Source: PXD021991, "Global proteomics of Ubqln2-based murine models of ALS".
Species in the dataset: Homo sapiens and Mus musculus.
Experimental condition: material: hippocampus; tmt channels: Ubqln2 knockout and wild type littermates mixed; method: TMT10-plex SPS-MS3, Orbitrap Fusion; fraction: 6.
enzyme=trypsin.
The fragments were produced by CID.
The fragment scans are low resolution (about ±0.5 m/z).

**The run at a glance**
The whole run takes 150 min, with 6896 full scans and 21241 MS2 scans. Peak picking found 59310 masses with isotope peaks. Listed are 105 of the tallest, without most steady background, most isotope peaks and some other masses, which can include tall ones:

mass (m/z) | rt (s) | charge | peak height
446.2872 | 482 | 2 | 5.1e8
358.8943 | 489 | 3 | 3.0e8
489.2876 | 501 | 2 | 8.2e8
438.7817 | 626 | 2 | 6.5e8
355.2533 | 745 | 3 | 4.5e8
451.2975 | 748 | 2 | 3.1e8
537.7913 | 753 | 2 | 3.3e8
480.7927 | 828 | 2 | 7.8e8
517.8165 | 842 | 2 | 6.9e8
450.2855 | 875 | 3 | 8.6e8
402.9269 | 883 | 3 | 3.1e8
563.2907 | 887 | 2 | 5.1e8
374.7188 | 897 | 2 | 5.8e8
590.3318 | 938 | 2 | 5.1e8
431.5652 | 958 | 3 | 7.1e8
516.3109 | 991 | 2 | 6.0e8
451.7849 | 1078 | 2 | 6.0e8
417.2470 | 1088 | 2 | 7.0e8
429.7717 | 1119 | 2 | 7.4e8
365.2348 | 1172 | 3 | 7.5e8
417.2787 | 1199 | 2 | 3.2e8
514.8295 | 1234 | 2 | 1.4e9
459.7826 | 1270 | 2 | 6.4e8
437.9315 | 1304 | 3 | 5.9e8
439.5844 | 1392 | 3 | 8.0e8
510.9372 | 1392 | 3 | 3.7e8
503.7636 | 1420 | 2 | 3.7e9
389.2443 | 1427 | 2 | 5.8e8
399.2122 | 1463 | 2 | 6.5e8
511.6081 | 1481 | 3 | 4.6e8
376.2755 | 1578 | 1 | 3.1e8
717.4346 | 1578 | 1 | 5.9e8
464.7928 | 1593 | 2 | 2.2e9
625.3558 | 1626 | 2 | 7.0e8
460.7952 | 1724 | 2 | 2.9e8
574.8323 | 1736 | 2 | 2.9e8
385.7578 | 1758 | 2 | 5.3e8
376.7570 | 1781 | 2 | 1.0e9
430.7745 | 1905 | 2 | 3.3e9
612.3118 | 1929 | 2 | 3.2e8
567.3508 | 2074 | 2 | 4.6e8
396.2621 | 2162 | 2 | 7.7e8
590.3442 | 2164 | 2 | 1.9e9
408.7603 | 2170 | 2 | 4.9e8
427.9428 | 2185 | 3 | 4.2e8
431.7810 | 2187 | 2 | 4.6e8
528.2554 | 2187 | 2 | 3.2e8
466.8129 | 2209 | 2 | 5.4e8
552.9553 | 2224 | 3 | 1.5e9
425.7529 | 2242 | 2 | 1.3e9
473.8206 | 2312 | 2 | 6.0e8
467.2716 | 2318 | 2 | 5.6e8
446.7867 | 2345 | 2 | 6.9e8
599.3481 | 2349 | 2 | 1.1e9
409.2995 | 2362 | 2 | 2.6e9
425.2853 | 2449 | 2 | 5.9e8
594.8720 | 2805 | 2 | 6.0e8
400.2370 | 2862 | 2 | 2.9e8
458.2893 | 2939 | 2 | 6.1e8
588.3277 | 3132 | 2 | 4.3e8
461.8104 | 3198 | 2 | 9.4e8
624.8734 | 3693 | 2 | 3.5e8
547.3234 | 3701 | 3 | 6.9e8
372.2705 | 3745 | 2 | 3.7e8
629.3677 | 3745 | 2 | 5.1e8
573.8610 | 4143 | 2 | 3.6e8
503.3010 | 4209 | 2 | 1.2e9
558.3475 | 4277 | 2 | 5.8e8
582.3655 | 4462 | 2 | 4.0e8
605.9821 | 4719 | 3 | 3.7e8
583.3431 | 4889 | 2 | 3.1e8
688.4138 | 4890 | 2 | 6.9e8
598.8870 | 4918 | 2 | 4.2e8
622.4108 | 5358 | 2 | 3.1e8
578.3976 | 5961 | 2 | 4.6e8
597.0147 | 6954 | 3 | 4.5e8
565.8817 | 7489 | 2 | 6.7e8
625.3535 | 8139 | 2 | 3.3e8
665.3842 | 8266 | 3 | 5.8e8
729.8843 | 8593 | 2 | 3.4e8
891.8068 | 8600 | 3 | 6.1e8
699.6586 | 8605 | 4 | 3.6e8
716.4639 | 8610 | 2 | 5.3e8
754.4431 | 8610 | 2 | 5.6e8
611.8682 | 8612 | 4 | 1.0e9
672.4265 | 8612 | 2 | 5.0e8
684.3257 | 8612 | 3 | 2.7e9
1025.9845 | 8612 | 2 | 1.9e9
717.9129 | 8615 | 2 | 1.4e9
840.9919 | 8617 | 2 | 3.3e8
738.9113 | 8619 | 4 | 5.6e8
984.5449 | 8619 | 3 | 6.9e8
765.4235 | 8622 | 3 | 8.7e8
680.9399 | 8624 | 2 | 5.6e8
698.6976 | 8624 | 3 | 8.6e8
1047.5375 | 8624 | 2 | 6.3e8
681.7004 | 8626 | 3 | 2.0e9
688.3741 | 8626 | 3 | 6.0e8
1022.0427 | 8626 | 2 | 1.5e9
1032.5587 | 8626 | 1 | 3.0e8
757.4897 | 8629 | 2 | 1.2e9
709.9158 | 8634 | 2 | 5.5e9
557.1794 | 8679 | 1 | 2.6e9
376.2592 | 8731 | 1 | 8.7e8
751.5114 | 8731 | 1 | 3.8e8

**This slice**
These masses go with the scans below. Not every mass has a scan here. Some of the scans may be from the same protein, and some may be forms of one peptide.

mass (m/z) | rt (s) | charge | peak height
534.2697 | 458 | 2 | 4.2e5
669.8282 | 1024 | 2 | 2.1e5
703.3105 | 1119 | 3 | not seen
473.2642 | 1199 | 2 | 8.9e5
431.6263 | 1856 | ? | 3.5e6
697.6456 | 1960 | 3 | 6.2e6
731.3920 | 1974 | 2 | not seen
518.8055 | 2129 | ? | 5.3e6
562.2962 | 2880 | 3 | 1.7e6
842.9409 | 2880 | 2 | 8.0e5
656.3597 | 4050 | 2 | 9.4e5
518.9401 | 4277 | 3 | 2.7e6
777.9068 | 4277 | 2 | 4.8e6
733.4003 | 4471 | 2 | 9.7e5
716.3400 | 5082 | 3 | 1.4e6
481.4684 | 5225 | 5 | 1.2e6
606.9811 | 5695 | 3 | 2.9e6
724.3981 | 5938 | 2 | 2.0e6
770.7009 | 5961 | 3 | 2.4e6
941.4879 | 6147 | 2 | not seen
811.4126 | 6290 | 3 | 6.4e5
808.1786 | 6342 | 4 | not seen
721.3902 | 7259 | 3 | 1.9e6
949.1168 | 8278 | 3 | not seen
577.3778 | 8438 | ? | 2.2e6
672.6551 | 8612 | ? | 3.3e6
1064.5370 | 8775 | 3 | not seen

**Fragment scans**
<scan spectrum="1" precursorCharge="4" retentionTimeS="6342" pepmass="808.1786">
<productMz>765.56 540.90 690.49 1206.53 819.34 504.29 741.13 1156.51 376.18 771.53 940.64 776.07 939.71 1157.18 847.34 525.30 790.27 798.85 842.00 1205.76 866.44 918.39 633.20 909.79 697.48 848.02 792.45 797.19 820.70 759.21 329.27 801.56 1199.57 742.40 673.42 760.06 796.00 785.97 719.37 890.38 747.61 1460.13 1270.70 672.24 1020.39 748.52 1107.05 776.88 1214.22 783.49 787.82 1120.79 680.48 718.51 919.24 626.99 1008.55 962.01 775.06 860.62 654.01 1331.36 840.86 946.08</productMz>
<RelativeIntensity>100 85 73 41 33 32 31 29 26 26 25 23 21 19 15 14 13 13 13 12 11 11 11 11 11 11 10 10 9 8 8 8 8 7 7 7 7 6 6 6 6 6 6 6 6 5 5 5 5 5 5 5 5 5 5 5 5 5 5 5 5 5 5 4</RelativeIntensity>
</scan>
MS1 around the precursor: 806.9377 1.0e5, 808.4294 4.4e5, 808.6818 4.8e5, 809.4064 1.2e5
Best hit: [+229.1629]-VPVPTK[+229.1629]PESSPSDVC[+57.0215]DSAVEGEQK[+229.1629] [99%]
Matched peaks:
- y1, 376.18
- y2, 504.29
- y3, 633.20
- y4, 690.49
- y5, 819.34
- y6, 918.39
- y12++, 783.49
- b1, 329.27
- b3, 525.30
- b6++, 540.90
- b8++, 654.01
- b9++, 697.48
- b10++, 741.13
- b13++, 890.38
- b14++, 939.71
- b18++, 1156.51
- b19++, 1206.53
- b20++, 1270.70
- y4-H2O, 672.24
- y14-H2O++, 866.44
- y15-H2O++, 909.79
- y6 isotope, 919.24

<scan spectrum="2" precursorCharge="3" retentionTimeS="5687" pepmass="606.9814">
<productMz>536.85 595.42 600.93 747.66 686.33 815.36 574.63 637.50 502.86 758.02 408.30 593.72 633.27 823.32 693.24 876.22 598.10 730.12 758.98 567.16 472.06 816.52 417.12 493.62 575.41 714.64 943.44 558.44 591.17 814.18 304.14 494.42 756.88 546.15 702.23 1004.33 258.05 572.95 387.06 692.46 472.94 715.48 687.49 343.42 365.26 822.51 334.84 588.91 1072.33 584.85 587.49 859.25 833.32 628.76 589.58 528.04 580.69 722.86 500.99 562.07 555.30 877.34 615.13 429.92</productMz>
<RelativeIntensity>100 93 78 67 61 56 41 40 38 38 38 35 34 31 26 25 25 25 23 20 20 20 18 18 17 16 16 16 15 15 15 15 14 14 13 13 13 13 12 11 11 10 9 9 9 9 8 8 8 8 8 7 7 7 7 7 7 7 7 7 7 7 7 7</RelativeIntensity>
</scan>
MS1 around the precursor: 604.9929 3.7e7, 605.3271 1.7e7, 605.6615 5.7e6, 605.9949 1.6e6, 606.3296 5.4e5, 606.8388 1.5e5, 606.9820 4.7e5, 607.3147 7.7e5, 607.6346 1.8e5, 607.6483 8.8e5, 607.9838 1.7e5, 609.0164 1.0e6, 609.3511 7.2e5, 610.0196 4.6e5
Best hit: [+229.1629]-LETLEQENSELER [99%]
Matched peaks:
- y2, 304.14
- y3, 417.12
- y4, 546.15
- y5, 633.27
- y7, 876.22
- y8, 1004.33
- y8++, 502.86
- y9++, 567.16
- b4, 686.33
- b5, 815.36
- b5++, 408.30
- b6, 943.44
- b7, 1072.33
- b7++, 536.85
- b8++, 593.72
- b9++, 637.50
- b10++, 702.23
- b11++, 758.02
- b12++, 823.32
- y6-H2O++, 365.26
- y7-NH3, 859.25
- b3-H2O, 555.30
- b8-H2O++, 584.85
- b2 or b6++, 472.06
- precursor-H2O+++, 600.93
- b4 isotope, 687.49
- b5 isotope, 816.52
- y7 isotope, 877.34

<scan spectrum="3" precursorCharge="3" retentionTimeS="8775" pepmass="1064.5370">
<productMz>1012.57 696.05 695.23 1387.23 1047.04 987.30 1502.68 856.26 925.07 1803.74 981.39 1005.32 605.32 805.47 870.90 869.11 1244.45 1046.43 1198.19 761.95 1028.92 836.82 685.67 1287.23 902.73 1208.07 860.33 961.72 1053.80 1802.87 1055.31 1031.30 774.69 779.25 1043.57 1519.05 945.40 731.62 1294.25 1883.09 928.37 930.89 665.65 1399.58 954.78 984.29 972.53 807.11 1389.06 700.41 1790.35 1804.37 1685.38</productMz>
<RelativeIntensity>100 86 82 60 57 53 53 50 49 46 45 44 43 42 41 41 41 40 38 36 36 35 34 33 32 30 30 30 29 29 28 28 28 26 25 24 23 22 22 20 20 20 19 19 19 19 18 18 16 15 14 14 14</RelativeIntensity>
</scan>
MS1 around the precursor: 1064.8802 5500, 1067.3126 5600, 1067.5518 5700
Best hit: unassigned

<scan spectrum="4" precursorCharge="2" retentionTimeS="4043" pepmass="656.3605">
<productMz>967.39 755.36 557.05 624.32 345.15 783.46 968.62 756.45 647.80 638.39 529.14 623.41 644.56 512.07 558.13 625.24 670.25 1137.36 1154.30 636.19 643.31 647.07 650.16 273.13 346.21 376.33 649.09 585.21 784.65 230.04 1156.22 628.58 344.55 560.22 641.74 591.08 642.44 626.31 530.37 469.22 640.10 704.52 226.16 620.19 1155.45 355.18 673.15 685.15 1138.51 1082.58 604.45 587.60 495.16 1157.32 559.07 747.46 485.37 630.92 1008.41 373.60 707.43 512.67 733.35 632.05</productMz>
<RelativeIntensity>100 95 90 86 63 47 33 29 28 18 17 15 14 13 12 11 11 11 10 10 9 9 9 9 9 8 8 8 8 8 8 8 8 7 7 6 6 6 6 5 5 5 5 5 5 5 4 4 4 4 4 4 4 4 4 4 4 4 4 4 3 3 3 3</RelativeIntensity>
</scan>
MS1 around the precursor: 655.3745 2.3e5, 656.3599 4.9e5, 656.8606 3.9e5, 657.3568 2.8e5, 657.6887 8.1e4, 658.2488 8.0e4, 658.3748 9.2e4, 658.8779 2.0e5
Best hit: [+229.1629]-DPDLLPQER [95%]
Matched peaks:
- y6, 755.36
- y8, 967.39
- b1, 345.15
- b3, 557.05
- b4, 670.25
- b5, 783.46
- b7, 1008.41
- b8, 1137.36
- y4-NH3, 512.07
- y4 or a3, 529.14
- precursor-H2O++, 647.07
- b3 isotope, 558.13
- y6 isotope, 756.45
- b5 isotope, 784.65
- b8 isotope, 1138.51

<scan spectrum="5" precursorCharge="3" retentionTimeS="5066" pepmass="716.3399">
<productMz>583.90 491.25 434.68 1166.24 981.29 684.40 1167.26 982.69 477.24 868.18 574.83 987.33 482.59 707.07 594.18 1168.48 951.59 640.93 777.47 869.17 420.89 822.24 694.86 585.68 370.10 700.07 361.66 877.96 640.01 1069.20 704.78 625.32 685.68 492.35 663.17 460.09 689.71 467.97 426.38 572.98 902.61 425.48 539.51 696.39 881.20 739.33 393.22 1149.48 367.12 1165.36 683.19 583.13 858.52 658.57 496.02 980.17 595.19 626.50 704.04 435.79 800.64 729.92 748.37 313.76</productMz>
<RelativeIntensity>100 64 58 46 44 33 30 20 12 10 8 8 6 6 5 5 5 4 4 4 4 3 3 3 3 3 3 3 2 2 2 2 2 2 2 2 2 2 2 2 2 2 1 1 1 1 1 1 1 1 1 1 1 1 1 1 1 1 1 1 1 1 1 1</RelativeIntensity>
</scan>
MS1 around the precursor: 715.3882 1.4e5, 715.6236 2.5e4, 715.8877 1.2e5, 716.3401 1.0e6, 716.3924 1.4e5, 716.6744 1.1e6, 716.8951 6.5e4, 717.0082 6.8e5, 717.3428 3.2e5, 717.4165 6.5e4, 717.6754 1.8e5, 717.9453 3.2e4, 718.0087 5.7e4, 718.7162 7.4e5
Best hit: [+229.1629]-HEENEIPSC[+57.0215]DLSNFAR [99%]
Matched peaks:
- y5, 594.18
- y6, 707.07
- y7, 822.24
- y9, 1069.20
- y10, 1166.24
- y10++, 583.90
- y11++, 640.01
- y12++, 704.78
- b3, 625.32
- b4++, 370.10
- b5, 868.18
- b5++, 434.68
- b6, 981.29
- b6++, 491.25
- b11++, 777.47
- b13++, 877.96
- b14++, 951.59
- y10-H2O++ or b8-NH3++, 574.83
- y5 isotope, 595.19
- b5 isotope, 869.17
- y10 isotope, 1167.26

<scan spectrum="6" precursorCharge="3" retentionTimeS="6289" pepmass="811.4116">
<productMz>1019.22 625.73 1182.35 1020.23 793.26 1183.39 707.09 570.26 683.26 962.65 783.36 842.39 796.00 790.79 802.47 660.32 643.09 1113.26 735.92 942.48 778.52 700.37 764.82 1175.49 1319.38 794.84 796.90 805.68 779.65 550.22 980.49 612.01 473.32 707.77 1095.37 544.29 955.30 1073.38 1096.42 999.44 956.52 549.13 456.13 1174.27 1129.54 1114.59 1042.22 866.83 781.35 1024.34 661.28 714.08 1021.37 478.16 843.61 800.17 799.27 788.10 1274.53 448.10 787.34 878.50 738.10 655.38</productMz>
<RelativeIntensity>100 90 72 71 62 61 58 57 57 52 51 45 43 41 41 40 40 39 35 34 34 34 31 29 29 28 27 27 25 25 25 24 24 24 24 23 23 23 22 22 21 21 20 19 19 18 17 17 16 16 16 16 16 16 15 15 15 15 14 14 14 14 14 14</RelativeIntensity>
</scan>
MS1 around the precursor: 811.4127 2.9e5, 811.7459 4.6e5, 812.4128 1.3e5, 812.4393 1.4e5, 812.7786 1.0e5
Best hit: [+229.1629]-GADAVAQISAHYGGVQEIC[+57.0215]TR [99%]
Matched peaks:
- y4, 549.13
- y9, 1019.22
- y10, 1182.35
- y11, 1319.38
- y11++, 660.32
- y14++, 796.00
- y18++, 980.49
- y20++, 1073.38
- b5, 643.09
- b6, 714.08
- b7, 842.39
- b8, 955.30
- b9, 1042.22
- b10, 1113.26
- b11++, 625.73
- b12++, 707.09
- b13++, 735.92
- b14++, 764.82
- b17++, 942.48
- b20++, 1129.54
- y6-H2O, 788.10
- b9-H2O, 1024.34
- b10-H2O, 1095.37
- y9 isotope, 1020.23
- y10 isotope, 1183.39

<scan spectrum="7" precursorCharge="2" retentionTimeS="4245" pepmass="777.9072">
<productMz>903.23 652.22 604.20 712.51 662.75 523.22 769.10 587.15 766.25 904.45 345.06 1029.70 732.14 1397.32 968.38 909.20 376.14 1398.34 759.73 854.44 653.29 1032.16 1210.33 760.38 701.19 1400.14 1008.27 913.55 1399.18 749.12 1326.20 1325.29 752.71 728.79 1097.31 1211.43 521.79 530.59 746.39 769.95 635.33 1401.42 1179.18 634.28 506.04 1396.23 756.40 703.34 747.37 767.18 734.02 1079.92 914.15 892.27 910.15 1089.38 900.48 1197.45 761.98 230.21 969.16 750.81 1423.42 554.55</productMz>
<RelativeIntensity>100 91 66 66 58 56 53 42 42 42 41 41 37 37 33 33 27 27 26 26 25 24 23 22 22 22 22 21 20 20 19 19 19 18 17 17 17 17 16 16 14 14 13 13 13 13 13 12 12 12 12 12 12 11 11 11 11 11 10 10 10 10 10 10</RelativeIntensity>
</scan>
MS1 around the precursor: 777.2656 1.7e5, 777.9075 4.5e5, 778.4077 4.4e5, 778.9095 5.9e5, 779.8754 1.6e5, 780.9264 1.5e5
Best hit: [+229.1629]-DLENSDEFK[+229.1629] [99%]
Matched peaks:
- y1, 376.14
- y2, 523.22
- y3, 652.22
- y5, 854.44
- y6, 968.38
- y7, 1097.31
- y8, 1210.33
- b1, 345.06
- b3, 587.15
- b4, 701.19
- b6, 903.23
- y3-H2O, 634.28
- precursor-H2O++, 769.10
- y3 isotope, 653.29
- y8 isotope, 1211.43

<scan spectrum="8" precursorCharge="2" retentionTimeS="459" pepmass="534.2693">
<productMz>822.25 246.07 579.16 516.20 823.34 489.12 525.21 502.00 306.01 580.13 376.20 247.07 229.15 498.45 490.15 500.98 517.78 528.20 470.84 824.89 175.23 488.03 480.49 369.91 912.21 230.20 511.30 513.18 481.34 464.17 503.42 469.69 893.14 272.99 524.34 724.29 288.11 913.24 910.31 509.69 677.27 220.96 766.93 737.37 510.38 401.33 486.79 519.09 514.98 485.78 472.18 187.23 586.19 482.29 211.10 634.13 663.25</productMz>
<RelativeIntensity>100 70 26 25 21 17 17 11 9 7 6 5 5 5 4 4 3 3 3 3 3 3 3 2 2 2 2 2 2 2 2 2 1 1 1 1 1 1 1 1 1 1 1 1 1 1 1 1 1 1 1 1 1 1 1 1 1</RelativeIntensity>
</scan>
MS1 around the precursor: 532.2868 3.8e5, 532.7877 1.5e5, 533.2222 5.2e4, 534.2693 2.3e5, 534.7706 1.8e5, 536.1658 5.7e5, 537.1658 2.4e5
Best hit: [+229.1629]-AYDQDAR [60%] / other [40%]
Matched peaks:
- y2, 246.07
- y4, 489.12
- b3, 579.16
- b5, 822.25
- y2-NH3, 229.15
- precursor-H2O++, 525.21
- y4 isotope, 490.15
- b3 isotope, 580.13
- b5 isotope, 823.34

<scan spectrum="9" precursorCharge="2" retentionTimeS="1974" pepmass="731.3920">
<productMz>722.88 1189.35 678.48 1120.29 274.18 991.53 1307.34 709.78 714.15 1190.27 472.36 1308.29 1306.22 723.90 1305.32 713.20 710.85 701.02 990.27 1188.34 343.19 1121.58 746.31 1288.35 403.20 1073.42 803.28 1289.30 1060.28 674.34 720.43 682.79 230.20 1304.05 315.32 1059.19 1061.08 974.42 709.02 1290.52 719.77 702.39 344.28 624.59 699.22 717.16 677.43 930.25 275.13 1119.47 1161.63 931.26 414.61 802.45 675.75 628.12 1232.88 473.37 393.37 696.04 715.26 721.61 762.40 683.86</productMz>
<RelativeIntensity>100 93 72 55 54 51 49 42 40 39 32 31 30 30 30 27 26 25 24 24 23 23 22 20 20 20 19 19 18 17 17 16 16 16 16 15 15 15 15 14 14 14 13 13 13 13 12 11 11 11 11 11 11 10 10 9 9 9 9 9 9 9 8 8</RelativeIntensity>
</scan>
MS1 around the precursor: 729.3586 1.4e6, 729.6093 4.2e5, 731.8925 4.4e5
Best hit: [+229.1629]-IETQTQEEVR [99%]
Matched peaks:
- y2, 274.18
- y3, 403.20
- y8, 990.27
- y9, 1119.47
- b1, 343.19
- b2, 472.36
- b5, 802.45
- b8, 1188.34
- a1, 315.32
- b2 isotope, 473.37

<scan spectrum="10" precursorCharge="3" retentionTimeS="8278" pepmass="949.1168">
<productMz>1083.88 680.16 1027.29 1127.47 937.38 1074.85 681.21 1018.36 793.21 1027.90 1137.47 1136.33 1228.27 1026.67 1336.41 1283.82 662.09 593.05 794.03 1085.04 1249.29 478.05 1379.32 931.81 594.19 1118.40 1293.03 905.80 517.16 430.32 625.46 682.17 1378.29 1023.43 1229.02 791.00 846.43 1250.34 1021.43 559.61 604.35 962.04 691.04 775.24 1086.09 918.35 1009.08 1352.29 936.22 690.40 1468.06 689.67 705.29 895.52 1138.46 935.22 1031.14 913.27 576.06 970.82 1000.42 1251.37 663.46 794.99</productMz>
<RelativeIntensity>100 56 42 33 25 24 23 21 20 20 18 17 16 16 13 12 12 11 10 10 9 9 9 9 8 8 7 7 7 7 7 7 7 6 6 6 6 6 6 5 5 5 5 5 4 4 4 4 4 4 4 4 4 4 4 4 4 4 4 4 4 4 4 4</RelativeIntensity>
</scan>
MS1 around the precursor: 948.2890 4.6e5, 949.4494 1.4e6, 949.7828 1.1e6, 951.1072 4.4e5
Best hit: [+229.1629]-SLSSTGSSSLLEDSEDDLLSDSESR [99%]
Matched peaks:
- y4, 478.05
- y5, 593.05
- y6, 680.16
- y7, 793.21
- y9, 1021.43
- y10, 1136.33
- y12, 1352.29
- b3, 517.16
- b5, 705.29
- b8, 936.22
- b9, 1023.43
- b12++, 689.67
- b18++, 1027.29
- b19++, 1083.88
- b20++, 1127.47
- b22++, 1228.27
- b24++, 1336.41
- y5-NH3, 576.06
- y6-H2O, 662.09
- y7-H2O, 775.24
- b8-H2O, 918.35
- b18-H2O++ or b18-NH3++, 1018.36
- b19-H2O++ or b19-NH3++, 1074.85
- y6 isotope, 681.21
- y7 isotope, 794.03

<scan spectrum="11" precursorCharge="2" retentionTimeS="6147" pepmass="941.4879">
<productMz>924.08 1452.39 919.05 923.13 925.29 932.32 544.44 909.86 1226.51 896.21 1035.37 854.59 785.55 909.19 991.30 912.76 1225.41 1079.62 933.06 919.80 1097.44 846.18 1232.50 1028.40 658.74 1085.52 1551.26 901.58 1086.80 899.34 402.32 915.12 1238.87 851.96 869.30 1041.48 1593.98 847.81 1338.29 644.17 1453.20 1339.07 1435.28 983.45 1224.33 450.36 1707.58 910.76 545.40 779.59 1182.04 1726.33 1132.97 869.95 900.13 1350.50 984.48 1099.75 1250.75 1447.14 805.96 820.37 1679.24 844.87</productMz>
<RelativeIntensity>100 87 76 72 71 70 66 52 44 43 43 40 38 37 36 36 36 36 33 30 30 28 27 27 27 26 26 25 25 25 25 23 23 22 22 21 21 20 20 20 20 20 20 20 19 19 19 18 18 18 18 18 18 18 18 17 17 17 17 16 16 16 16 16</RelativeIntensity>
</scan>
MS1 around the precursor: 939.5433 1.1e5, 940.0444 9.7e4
Best hit: [+229.1629]-TVNLQNEGFTC[+57.0215]TIR [99%]
Matched peaks:
- y7, 854.59
- y8, 983.45
- y9, 1097.44
- y10, 1225.41
- y12, 1452.39
- b3, 544.44
- b5, 785.55
- b6, 899.34
- b7, 1028.40
- b8, 1085.52
- b9, 1232.50
- b13, 1707.58
- a2, 402.32
- precursor-H2O++, 932.32
- b3 isotope, 545.40
- y12 isotope, 1453.20

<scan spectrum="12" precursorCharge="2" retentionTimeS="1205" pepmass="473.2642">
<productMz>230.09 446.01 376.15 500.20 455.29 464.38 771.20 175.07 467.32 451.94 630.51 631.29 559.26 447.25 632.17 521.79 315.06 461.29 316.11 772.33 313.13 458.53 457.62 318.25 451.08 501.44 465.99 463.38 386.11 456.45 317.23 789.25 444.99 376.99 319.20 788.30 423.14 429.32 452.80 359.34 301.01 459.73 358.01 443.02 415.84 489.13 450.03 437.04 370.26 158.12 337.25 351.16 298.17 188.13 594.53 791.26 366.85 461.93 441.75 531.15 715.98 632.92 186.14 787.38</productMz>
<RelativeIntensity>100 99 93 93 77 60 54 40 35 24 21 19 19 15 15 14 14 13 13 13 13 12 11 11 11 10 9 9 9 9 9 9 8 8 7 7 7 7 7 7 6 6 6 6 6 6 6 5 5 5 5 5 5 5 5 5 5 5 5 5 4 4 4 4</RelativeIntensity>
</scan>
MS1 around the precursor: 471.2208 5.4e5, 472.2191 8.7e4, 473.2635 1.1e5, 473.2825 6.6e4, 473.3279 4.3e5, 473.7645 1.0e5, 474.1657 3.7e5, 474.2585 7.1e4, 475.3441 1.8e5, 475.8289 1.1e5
Best hit: none found

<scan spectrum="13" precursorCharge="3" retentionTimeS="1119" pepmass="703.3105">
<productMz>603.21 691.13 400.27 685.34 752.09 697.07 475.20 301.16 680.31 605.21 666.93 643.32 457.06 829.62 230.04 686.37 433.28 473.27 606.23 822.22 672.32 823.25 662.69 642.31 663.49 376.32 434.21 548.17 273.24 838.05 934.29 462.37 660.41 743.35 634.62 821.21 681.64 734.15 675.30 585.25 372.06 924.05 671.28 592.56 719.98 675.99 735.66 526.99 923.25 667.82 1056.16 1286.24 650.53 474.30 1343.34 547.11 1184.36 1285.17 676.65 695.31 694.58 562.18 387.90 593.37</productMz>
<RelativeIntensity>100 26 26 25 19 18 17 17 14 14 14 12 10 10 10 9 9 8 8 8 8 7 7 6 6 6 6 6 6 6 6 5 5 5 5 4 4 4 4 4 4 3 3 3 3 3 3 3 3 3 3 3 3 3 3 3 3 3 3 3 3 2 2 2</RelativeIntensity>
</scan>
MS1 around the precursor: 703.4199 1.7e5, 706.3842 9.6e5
Best hit: [+229.1629]-GTGC[+57.0215]DTSM[+15.9949]ETGC[+57.0215]GDGK[+229.1629] as its M+1 isotope [99%]
Matched peaks:
- y1, 376.32
- y2, 433.28
- y3, 548.17
- y6, 822.22
- y7, 923.25
- b6, 821.21
- b9, 1184.36
- b10++, 643.32
- y11-H2O++, 685.34
- y4 or b4, 605.21
- y12++ or b12++, 752.09
- precursor-H2O+++, 697.07

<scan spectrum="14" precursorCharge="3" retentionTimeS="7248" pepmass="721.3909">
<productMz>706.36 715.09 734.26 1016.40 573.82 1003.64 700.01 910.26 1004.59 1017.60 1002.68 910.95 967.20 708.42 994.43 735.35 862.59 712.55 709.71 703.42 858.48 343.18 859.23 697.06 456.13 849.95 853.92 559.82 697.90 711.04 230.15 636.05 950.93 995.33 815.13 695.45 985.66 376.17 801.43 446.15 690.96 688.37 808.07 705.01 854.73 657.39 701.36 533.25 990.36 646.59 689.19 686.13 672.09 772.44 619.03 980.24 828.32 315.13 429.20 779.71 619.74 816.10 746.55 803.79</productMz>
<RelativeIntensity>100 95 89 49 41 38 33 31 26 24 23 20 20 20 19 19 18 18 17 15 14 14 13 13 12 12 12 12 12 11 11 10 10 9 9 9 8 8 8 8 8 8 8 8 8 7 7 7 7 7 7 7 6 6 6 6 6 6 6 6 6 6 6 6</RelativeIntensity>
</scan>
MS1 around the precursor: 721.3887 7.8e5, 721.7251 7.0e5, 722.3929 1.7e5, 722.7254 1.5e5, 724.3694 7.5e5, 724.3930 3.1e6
Best hit: [+229.1629]-ILYDQAGRPSLWSPSSR [99%]
Matched peaks:
- y4, 446.15
- y5, 533.25
- y9, 1016.40
- y13++, 715.09
- y14++, 772.44
- y15++, 853.92
- y16++, 910.26
- b1, 343.18
- b2, 456.13
- b4, 734.26
- b5, 862.59
- b7, 990.36
- b8++, 573.82
- b13++, 859.23
- b15++, 950.93
- b16++, 994.43
- y4-NH3, 429.20
- y6-H2O, 701.36
- b13-H2O++, 849.95
- b16-H2O++, 985.66
- a1, 315.13
- b4 isotope, 735.35

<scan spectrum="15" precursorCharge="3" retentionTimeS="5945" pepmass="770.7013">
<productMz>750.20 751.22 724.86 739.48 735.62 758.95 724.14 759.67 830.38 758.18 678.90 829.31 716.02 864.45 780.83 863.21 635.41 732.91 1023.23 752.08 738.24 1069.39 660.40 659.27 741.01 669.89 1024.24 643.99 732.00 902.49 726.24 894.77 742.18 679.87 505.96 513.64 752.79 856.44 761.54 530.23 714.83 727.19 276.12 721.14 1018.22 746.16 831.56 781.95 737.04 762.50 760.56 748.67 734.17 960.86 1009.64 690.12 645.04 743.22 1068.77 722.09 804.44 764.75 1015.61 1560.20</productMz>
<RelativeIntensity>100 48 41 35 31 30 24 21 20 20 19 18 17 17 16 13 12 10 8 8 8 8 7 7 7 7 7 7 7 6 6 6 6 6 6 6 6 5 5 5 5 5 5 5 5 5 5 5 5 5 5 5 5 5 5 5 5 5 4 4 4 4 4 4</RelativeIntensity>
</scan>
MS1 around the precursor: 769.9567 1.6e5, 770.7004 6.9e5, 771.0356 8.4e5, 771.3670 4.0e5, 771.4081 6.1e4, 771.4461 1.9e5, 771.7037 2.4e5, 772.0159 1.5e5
Best hit: [+229.1629]-NSEVVAGTGDQC[+57.0215]LPFDDTR [90%]
Matched peaks:
- y2, 276.12
- y4, 505.96
- y6, 750.20
- y7, 863.21
- y8, 1023.23
- b4, 659.27
- b5, 758.18
- b12++, 724.14
- b13++, 780.83
- b9-H2O++, 513.64
- b11-H2O++, 635.41
- b6 or b14++, 829.31
- precursor-H2O+++, 764.75
- y6 isotope, 751.22
- y8 isotope, 1024.24

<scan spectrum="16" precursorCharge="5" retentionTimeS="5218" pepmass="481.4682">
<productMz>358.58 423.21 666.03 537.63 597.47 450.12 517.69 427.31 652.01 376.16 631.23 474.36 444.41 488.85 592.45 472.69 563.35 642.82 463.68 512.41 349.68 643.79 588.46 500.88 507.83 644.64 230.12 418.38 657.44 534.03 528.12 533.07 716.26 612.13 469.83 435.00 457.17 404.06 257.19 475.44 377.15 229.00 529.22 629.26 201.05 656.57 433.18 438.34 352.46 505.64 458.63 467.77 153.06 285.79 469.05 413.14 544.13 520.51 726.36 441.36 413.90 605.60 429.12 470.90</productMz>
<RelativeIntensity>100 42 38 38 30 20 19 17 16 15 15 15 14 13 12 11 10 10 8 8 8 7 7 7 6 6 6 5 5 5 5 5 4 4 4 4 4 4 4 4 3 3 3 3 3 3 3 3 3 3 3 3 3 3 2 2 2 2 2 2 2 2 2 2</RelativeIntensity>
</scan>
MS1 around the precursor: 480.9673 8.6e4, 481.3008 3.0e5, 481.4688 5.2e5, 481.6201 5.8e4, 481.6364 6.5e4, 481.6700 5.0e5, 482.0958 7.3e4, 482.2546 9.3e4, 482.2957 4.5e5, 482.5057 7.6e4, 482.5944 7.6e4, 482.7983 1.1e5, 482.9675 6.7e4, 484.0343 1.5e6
Best hit: [+229.1629]-INATSHVIQHPMFGAGHK[+229.1629] [99%]
Matched peaks:
- y1, 376.16
- y6++, 423.21
- y7++, 488.85
- y8++, 537.63
- y12+++, 517.69
- y14+++, 592.45
- b2, 457.17
- b4, 629.26
- b6++, 427.31
- b9++, 597.47
- b10++, 666.03
- b10+++, 444.41
- b16+++, 631.23
- y13+++ or b13-H2O+++, 563.35
- y1 isotope, 377.15

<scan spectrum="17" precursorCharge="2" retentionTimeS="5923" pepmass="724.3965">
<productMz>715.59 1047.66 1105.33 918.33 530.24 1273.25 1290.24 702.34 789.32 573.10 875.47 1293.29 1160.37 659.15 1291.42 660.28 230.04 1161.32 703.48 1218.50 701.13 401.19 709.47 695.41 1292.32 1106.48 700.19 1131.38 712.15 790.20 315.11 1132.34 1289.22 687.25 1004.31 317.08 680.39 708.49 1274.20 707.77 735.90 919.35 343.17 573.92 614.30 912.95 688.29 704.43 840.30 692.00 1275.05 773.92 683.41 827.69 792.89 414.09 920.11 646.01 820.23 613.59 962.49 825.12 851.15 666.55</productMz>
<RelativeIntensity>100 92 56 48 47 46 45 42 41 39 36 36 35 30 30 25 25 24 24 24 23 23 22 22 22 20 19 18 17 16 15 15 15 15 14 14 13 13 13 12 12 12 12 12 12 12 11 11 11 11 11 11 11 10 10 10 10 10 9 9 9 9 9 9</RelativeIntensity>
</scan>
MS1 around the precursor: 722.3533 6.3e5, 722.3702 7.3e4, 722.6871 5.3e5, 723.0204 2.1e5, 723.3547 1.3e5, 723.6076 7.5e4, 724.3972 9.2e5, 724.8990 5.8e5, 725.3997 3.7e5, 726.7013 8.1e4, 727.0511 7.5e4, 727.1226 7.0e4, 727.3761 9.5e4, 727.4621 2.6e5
Best hit: [+229.1629]-LTESEEELLR [99%]
Matched peaks:
- y3, 401.19
- y4, 530.24
- y5, 659.15
- y7, 875.47
- y8, 1004.31
- y9, 1105.33
- b1, 343.17
- b3, 573.10
- b5, 789.32
- b6, 918.33
- b8, 1160.37
- a1, 315.11
- precursor-H2O++, 715.59
- b3 isotope, 573.92
- b5 isotope, 790.20
- b6 isotope, 919.35
- y9 isotope, 1106.48
- b8 isotope, 1161.32

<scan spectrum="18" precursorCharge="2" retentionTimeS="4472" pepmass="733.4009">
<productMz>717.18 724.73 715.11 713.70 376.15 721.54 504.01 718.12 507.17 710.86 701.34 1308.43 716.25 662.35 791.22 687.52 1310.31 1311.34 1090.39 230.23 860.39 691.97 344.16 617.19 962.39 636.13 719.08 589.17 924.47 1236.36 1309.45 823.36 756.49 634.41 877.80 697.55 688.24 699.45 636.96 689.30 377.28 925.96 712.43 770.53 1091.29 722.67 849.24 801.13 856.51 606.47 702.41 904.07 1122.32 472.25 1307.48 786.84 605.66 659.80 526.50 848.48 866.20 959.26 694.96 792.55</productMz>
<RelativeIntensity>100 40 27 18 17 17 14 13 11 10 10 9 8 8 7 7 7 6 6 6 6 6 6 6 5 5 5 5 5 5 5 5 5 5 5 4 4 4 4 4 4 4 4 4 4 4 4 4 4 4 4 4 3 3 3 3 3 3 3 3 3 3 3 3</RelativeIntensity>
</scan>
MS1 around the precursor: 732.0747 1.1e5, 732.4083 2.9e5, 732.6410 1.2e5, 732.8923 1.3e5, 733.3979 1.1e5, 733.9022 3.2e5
Best hit: [+229.1629]-NC[+57.0215]IDQVMK[+229.1629] [95%]
Matched peaks:
- y1, 376.15
- y2, 507.17
- y6, 962.39
- b1, 344.16
- b2, 504.01
- b3, 617.19
- b5, 860.39
- b6, 959.26
- b7, 1090.39
- b4-NH3, 715.11
- precursor-H2O++, 724.73
- y1 isotope, 377.28
- b4-NH3 isotope, 716.25
- b7 isotope, 1091.29

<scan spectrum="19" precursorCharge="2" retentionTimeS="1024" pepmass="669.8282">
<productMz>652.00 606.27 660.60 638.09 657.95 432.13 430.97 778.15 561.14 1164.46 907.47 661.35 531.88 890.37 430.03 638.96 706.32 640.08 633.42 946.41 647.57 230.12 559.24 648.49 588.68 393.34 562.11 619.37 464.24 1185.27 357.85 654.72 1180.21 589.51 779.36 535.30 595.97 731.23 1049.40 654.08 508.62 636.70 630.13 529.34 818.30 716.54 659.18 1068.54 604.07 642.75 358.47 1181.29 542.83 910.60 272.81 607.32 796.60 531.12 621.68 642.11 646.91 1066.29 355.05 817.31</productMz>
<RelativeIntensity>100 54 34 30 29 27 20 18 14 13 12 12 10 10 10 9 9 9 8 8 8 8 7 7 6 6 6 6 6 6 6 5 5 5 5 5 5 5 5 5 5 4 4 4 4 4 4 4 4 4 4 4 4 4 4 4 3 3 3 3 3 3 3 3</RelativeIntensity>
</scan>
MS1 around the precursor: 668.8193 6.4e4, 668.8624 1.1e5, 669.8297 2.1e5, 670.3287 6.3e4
Best hit: [+229.1629]-YAAAGDEAADR [99%]
Matched peaks:
- y4, 432.13
- y5, 561.14
- y10, 946.41
- b1, 393.34
- b2, 464.24
- b3, 535.30
- b4, 606.27
- b6, 778.15
- b7, 907.47
- b9, 1049.40
- b10, 1164.46
- precursor-H2O++, 660.60
- y5 isotope, 562.11
- b4 isotope, 607.32

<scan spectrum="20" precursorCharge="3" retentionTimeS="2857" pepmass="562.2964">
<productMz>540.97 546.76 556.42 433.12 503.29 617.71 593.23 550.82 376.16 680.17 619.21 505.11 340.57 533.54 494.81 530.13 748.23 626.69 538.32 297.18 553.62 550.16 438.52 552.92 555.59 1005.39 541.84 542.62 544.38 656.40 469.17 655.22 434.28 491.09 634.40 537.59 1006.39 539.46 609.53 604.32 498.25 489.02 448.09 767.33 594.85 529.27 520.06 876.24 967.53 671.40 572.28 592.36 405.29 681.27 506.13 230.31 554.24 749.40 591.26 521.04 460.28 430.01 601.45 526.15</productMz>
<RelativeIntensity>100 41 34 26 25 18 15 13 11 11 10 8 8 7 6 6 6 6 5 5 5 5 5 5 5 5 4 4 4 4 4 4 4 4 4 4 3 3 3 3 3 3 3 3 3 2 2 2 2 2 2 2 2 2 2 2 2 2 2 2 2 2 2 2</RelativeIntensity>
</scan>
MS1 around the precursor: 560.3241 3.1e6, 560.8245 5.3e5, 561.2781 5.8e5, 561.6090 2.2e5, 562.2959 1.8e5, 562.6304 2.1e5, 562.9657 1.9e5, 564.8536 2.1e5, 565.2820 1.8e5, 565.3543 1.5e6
Best hit: [+229.1629]-YQLNQESC[+57.0215]GK[+229.1629] [99%]
Matched peaks:
- y1, 376.16
- y2, 433.12
- y3, 593.23
- y4, 680.17
- y6++, 469.17
- b4, 748.23
- b5, 876.24
- b6, 1005.39
- b6++, 503.29
- b7++, 546.76
- b8++, 626.69
- b8-H2O++, 617.71
- precursor-H2O+++, 556.42
- y2 isotope, 434.28
- y4 isotope, 681.27
- b4 isotope, 749.40
- b6 isotope, 1006.39

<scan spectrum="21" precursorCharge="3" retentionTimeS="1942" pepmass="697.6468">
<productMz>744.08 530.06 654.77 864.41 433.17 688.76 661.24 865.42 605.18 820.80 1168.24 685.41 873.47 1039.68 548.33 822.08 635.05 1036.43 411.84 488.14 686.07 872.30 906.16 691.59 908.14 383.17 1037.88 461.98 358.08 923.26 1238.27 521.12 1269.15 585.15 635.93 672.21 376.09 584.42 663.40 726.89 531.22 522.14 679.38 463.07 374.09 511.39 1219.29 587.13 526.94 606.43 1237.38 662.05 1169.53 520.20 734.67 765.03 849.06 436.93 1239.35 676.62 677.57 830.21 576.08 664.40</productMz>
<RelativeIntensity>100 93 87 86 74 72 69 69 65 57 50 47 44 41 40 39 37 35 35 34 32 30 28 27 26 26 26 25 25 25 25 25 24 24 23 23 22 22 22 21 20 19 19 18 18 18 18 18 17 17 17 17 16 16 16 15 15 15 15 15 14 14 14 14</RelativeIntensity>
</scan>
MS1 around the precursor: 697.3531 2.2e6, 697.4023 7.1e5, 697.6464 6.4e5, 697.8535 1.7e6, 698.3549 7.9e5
Best hit: [+229.1629]-GTGC[+57.0215]DTSMETGC[+57.0215]GDGK[+229.1629] [99%]
Matched peaks:
- y1, 376.09
- y2, 433.17
- y3, 548.33
- y5, 765.03
- y5++, 383.17
- y6, 822.08
- y6++, 411.84
- y7, 923.26
- y8++, 526.94
- y11++, 686.07
- b7, 908.14
- b8++, 520.20
- b9, 1168.24
- b9++, 585.15
- b10++, 635.05
- b14++, 830.21
- y1-H2O, 358.08
- b11-H2O++, 654.77
- b14-H2O++, 820.80
- b4-H2O or y4-H2O, 587.13
- y4 or b4, 605.18
- b12-H2O++ or y12-H2O++, 734.67
- y12++ or b12++, 744.08
- precursor-H2O+++, 691.59

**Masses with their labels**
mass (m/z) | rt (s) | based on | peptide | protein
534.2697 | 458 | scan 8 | [+229.1629]-AYDQDAR (uncertain) | Tenm4, if the peptide is right
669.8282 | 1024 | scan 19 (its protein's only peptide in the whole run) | [+229.1629]-YAAAGDEAADR | Dgcr6 (rests on one peptide)
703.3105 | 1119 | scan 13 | [+229.1629]-GTGC[+57.0215]DTSM[+15.9949]ETGC[+57.0215]GDGK[+229.1629] as its M+1 isotope | Tenm4
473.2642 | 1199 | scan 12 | unknown | -
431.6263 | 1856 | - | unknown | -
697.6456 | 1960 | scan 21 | [+229.1629]-GTGC[+57.0215]DTSMETGC[+57.0215]GDGK[+229.1629] | Tenm4
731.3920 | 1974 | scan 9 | [+229.1629]-IETQTQEEVR | Scg2
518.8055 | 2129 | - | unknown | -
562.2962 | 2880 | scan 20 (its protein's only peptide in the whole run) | [+229.1629]-YQLNQESC[+57.0215]GK[+229.1629] | Cx3cl1 (rests on one peptide)
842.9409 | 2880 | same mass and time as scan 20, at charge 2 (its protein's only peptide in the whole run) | [+229.1629]-YQLNQESC[+57.0215]GK[+229.1629] | Cx3cl1 (rests on one peptide)
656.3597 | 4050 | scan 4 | [+229.1629]-DPDLLPQER | Rasgrf2
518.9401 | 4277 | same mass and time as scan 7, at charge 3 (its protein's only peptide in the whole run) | [+229.1629]-DLENSDEFK[+229.1629] | Brinp1 (rests on one peptide)
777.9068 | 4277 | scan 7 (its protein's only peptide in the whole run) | [+229.1629]-DLENSDEFK[+229.1629] | Brinp1 (rests on one peptide)
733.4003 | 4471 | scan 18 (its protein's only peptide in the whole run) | [+229.1629]-NC[+57.0215]IDQVMK[+229.1629] | Ttc27 (rests on one peptide)
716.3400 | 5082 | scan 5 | [+229.1629]-HEENEIPSC[+57.0215]DLSNFAR | Tenm4
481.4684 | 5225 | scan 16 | [+229.1629]-INATSHVIQHPMFGAGHK[+229.1629] | Birc6
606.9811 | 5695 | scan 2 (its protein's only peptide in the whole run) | [+229.1629]-LETLEQENSELER | Ccdc88a (rests on one peptide)
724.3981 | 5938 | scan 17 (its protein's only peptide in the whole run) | [+229.1629]-LTESEEELLR | Znf365 (rests on one peptide)
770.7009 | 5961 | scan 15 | [+229.1629]-NSEVVAGTGDQC[+57.0215]LPFDDTR | Tenm4
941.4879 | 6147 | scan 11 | [+229.1629]-TVNLQNEGFTC[+57.0215]TIR | Tenm4
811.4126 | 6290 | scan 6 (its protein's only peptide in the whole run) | [+229.1629]-GADAVAQISAHYGGVQEIC[+57.0215]TR | Atp2b4 (rests on one peptide)
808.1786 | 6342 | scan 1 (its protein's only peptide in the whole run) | [+229.1629]-VPVPTK[+229.1629]PESSPSDVC[+57.0215]DSAVEGEQK[+229.1629] | Ahi1 (rests on one peptide)
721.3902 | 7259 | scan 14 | [+229.1629]-ILYDQAGRPSLWSPSSR | Tenm4
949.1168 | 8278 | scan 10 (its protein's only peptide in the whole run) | [+229.1629]-SLSSTGSSSLLEDSEDDLLSDSESR | Itpka (rests on one peptide)
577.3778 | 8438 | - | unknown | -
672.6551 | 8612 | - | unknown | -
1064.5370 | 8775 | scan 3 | unknown | -

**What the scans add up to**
- Scans 5, 11, 13, 14, 15 and 21: 5 peptides of Teneurin-4 (Tenm4, Q3UHK6). These scans cover residues 829-844, 1005-1020, 1319-1337, 1865-1881 and 2045-2058 of its 2771 residues. Scan 8 may belong here too.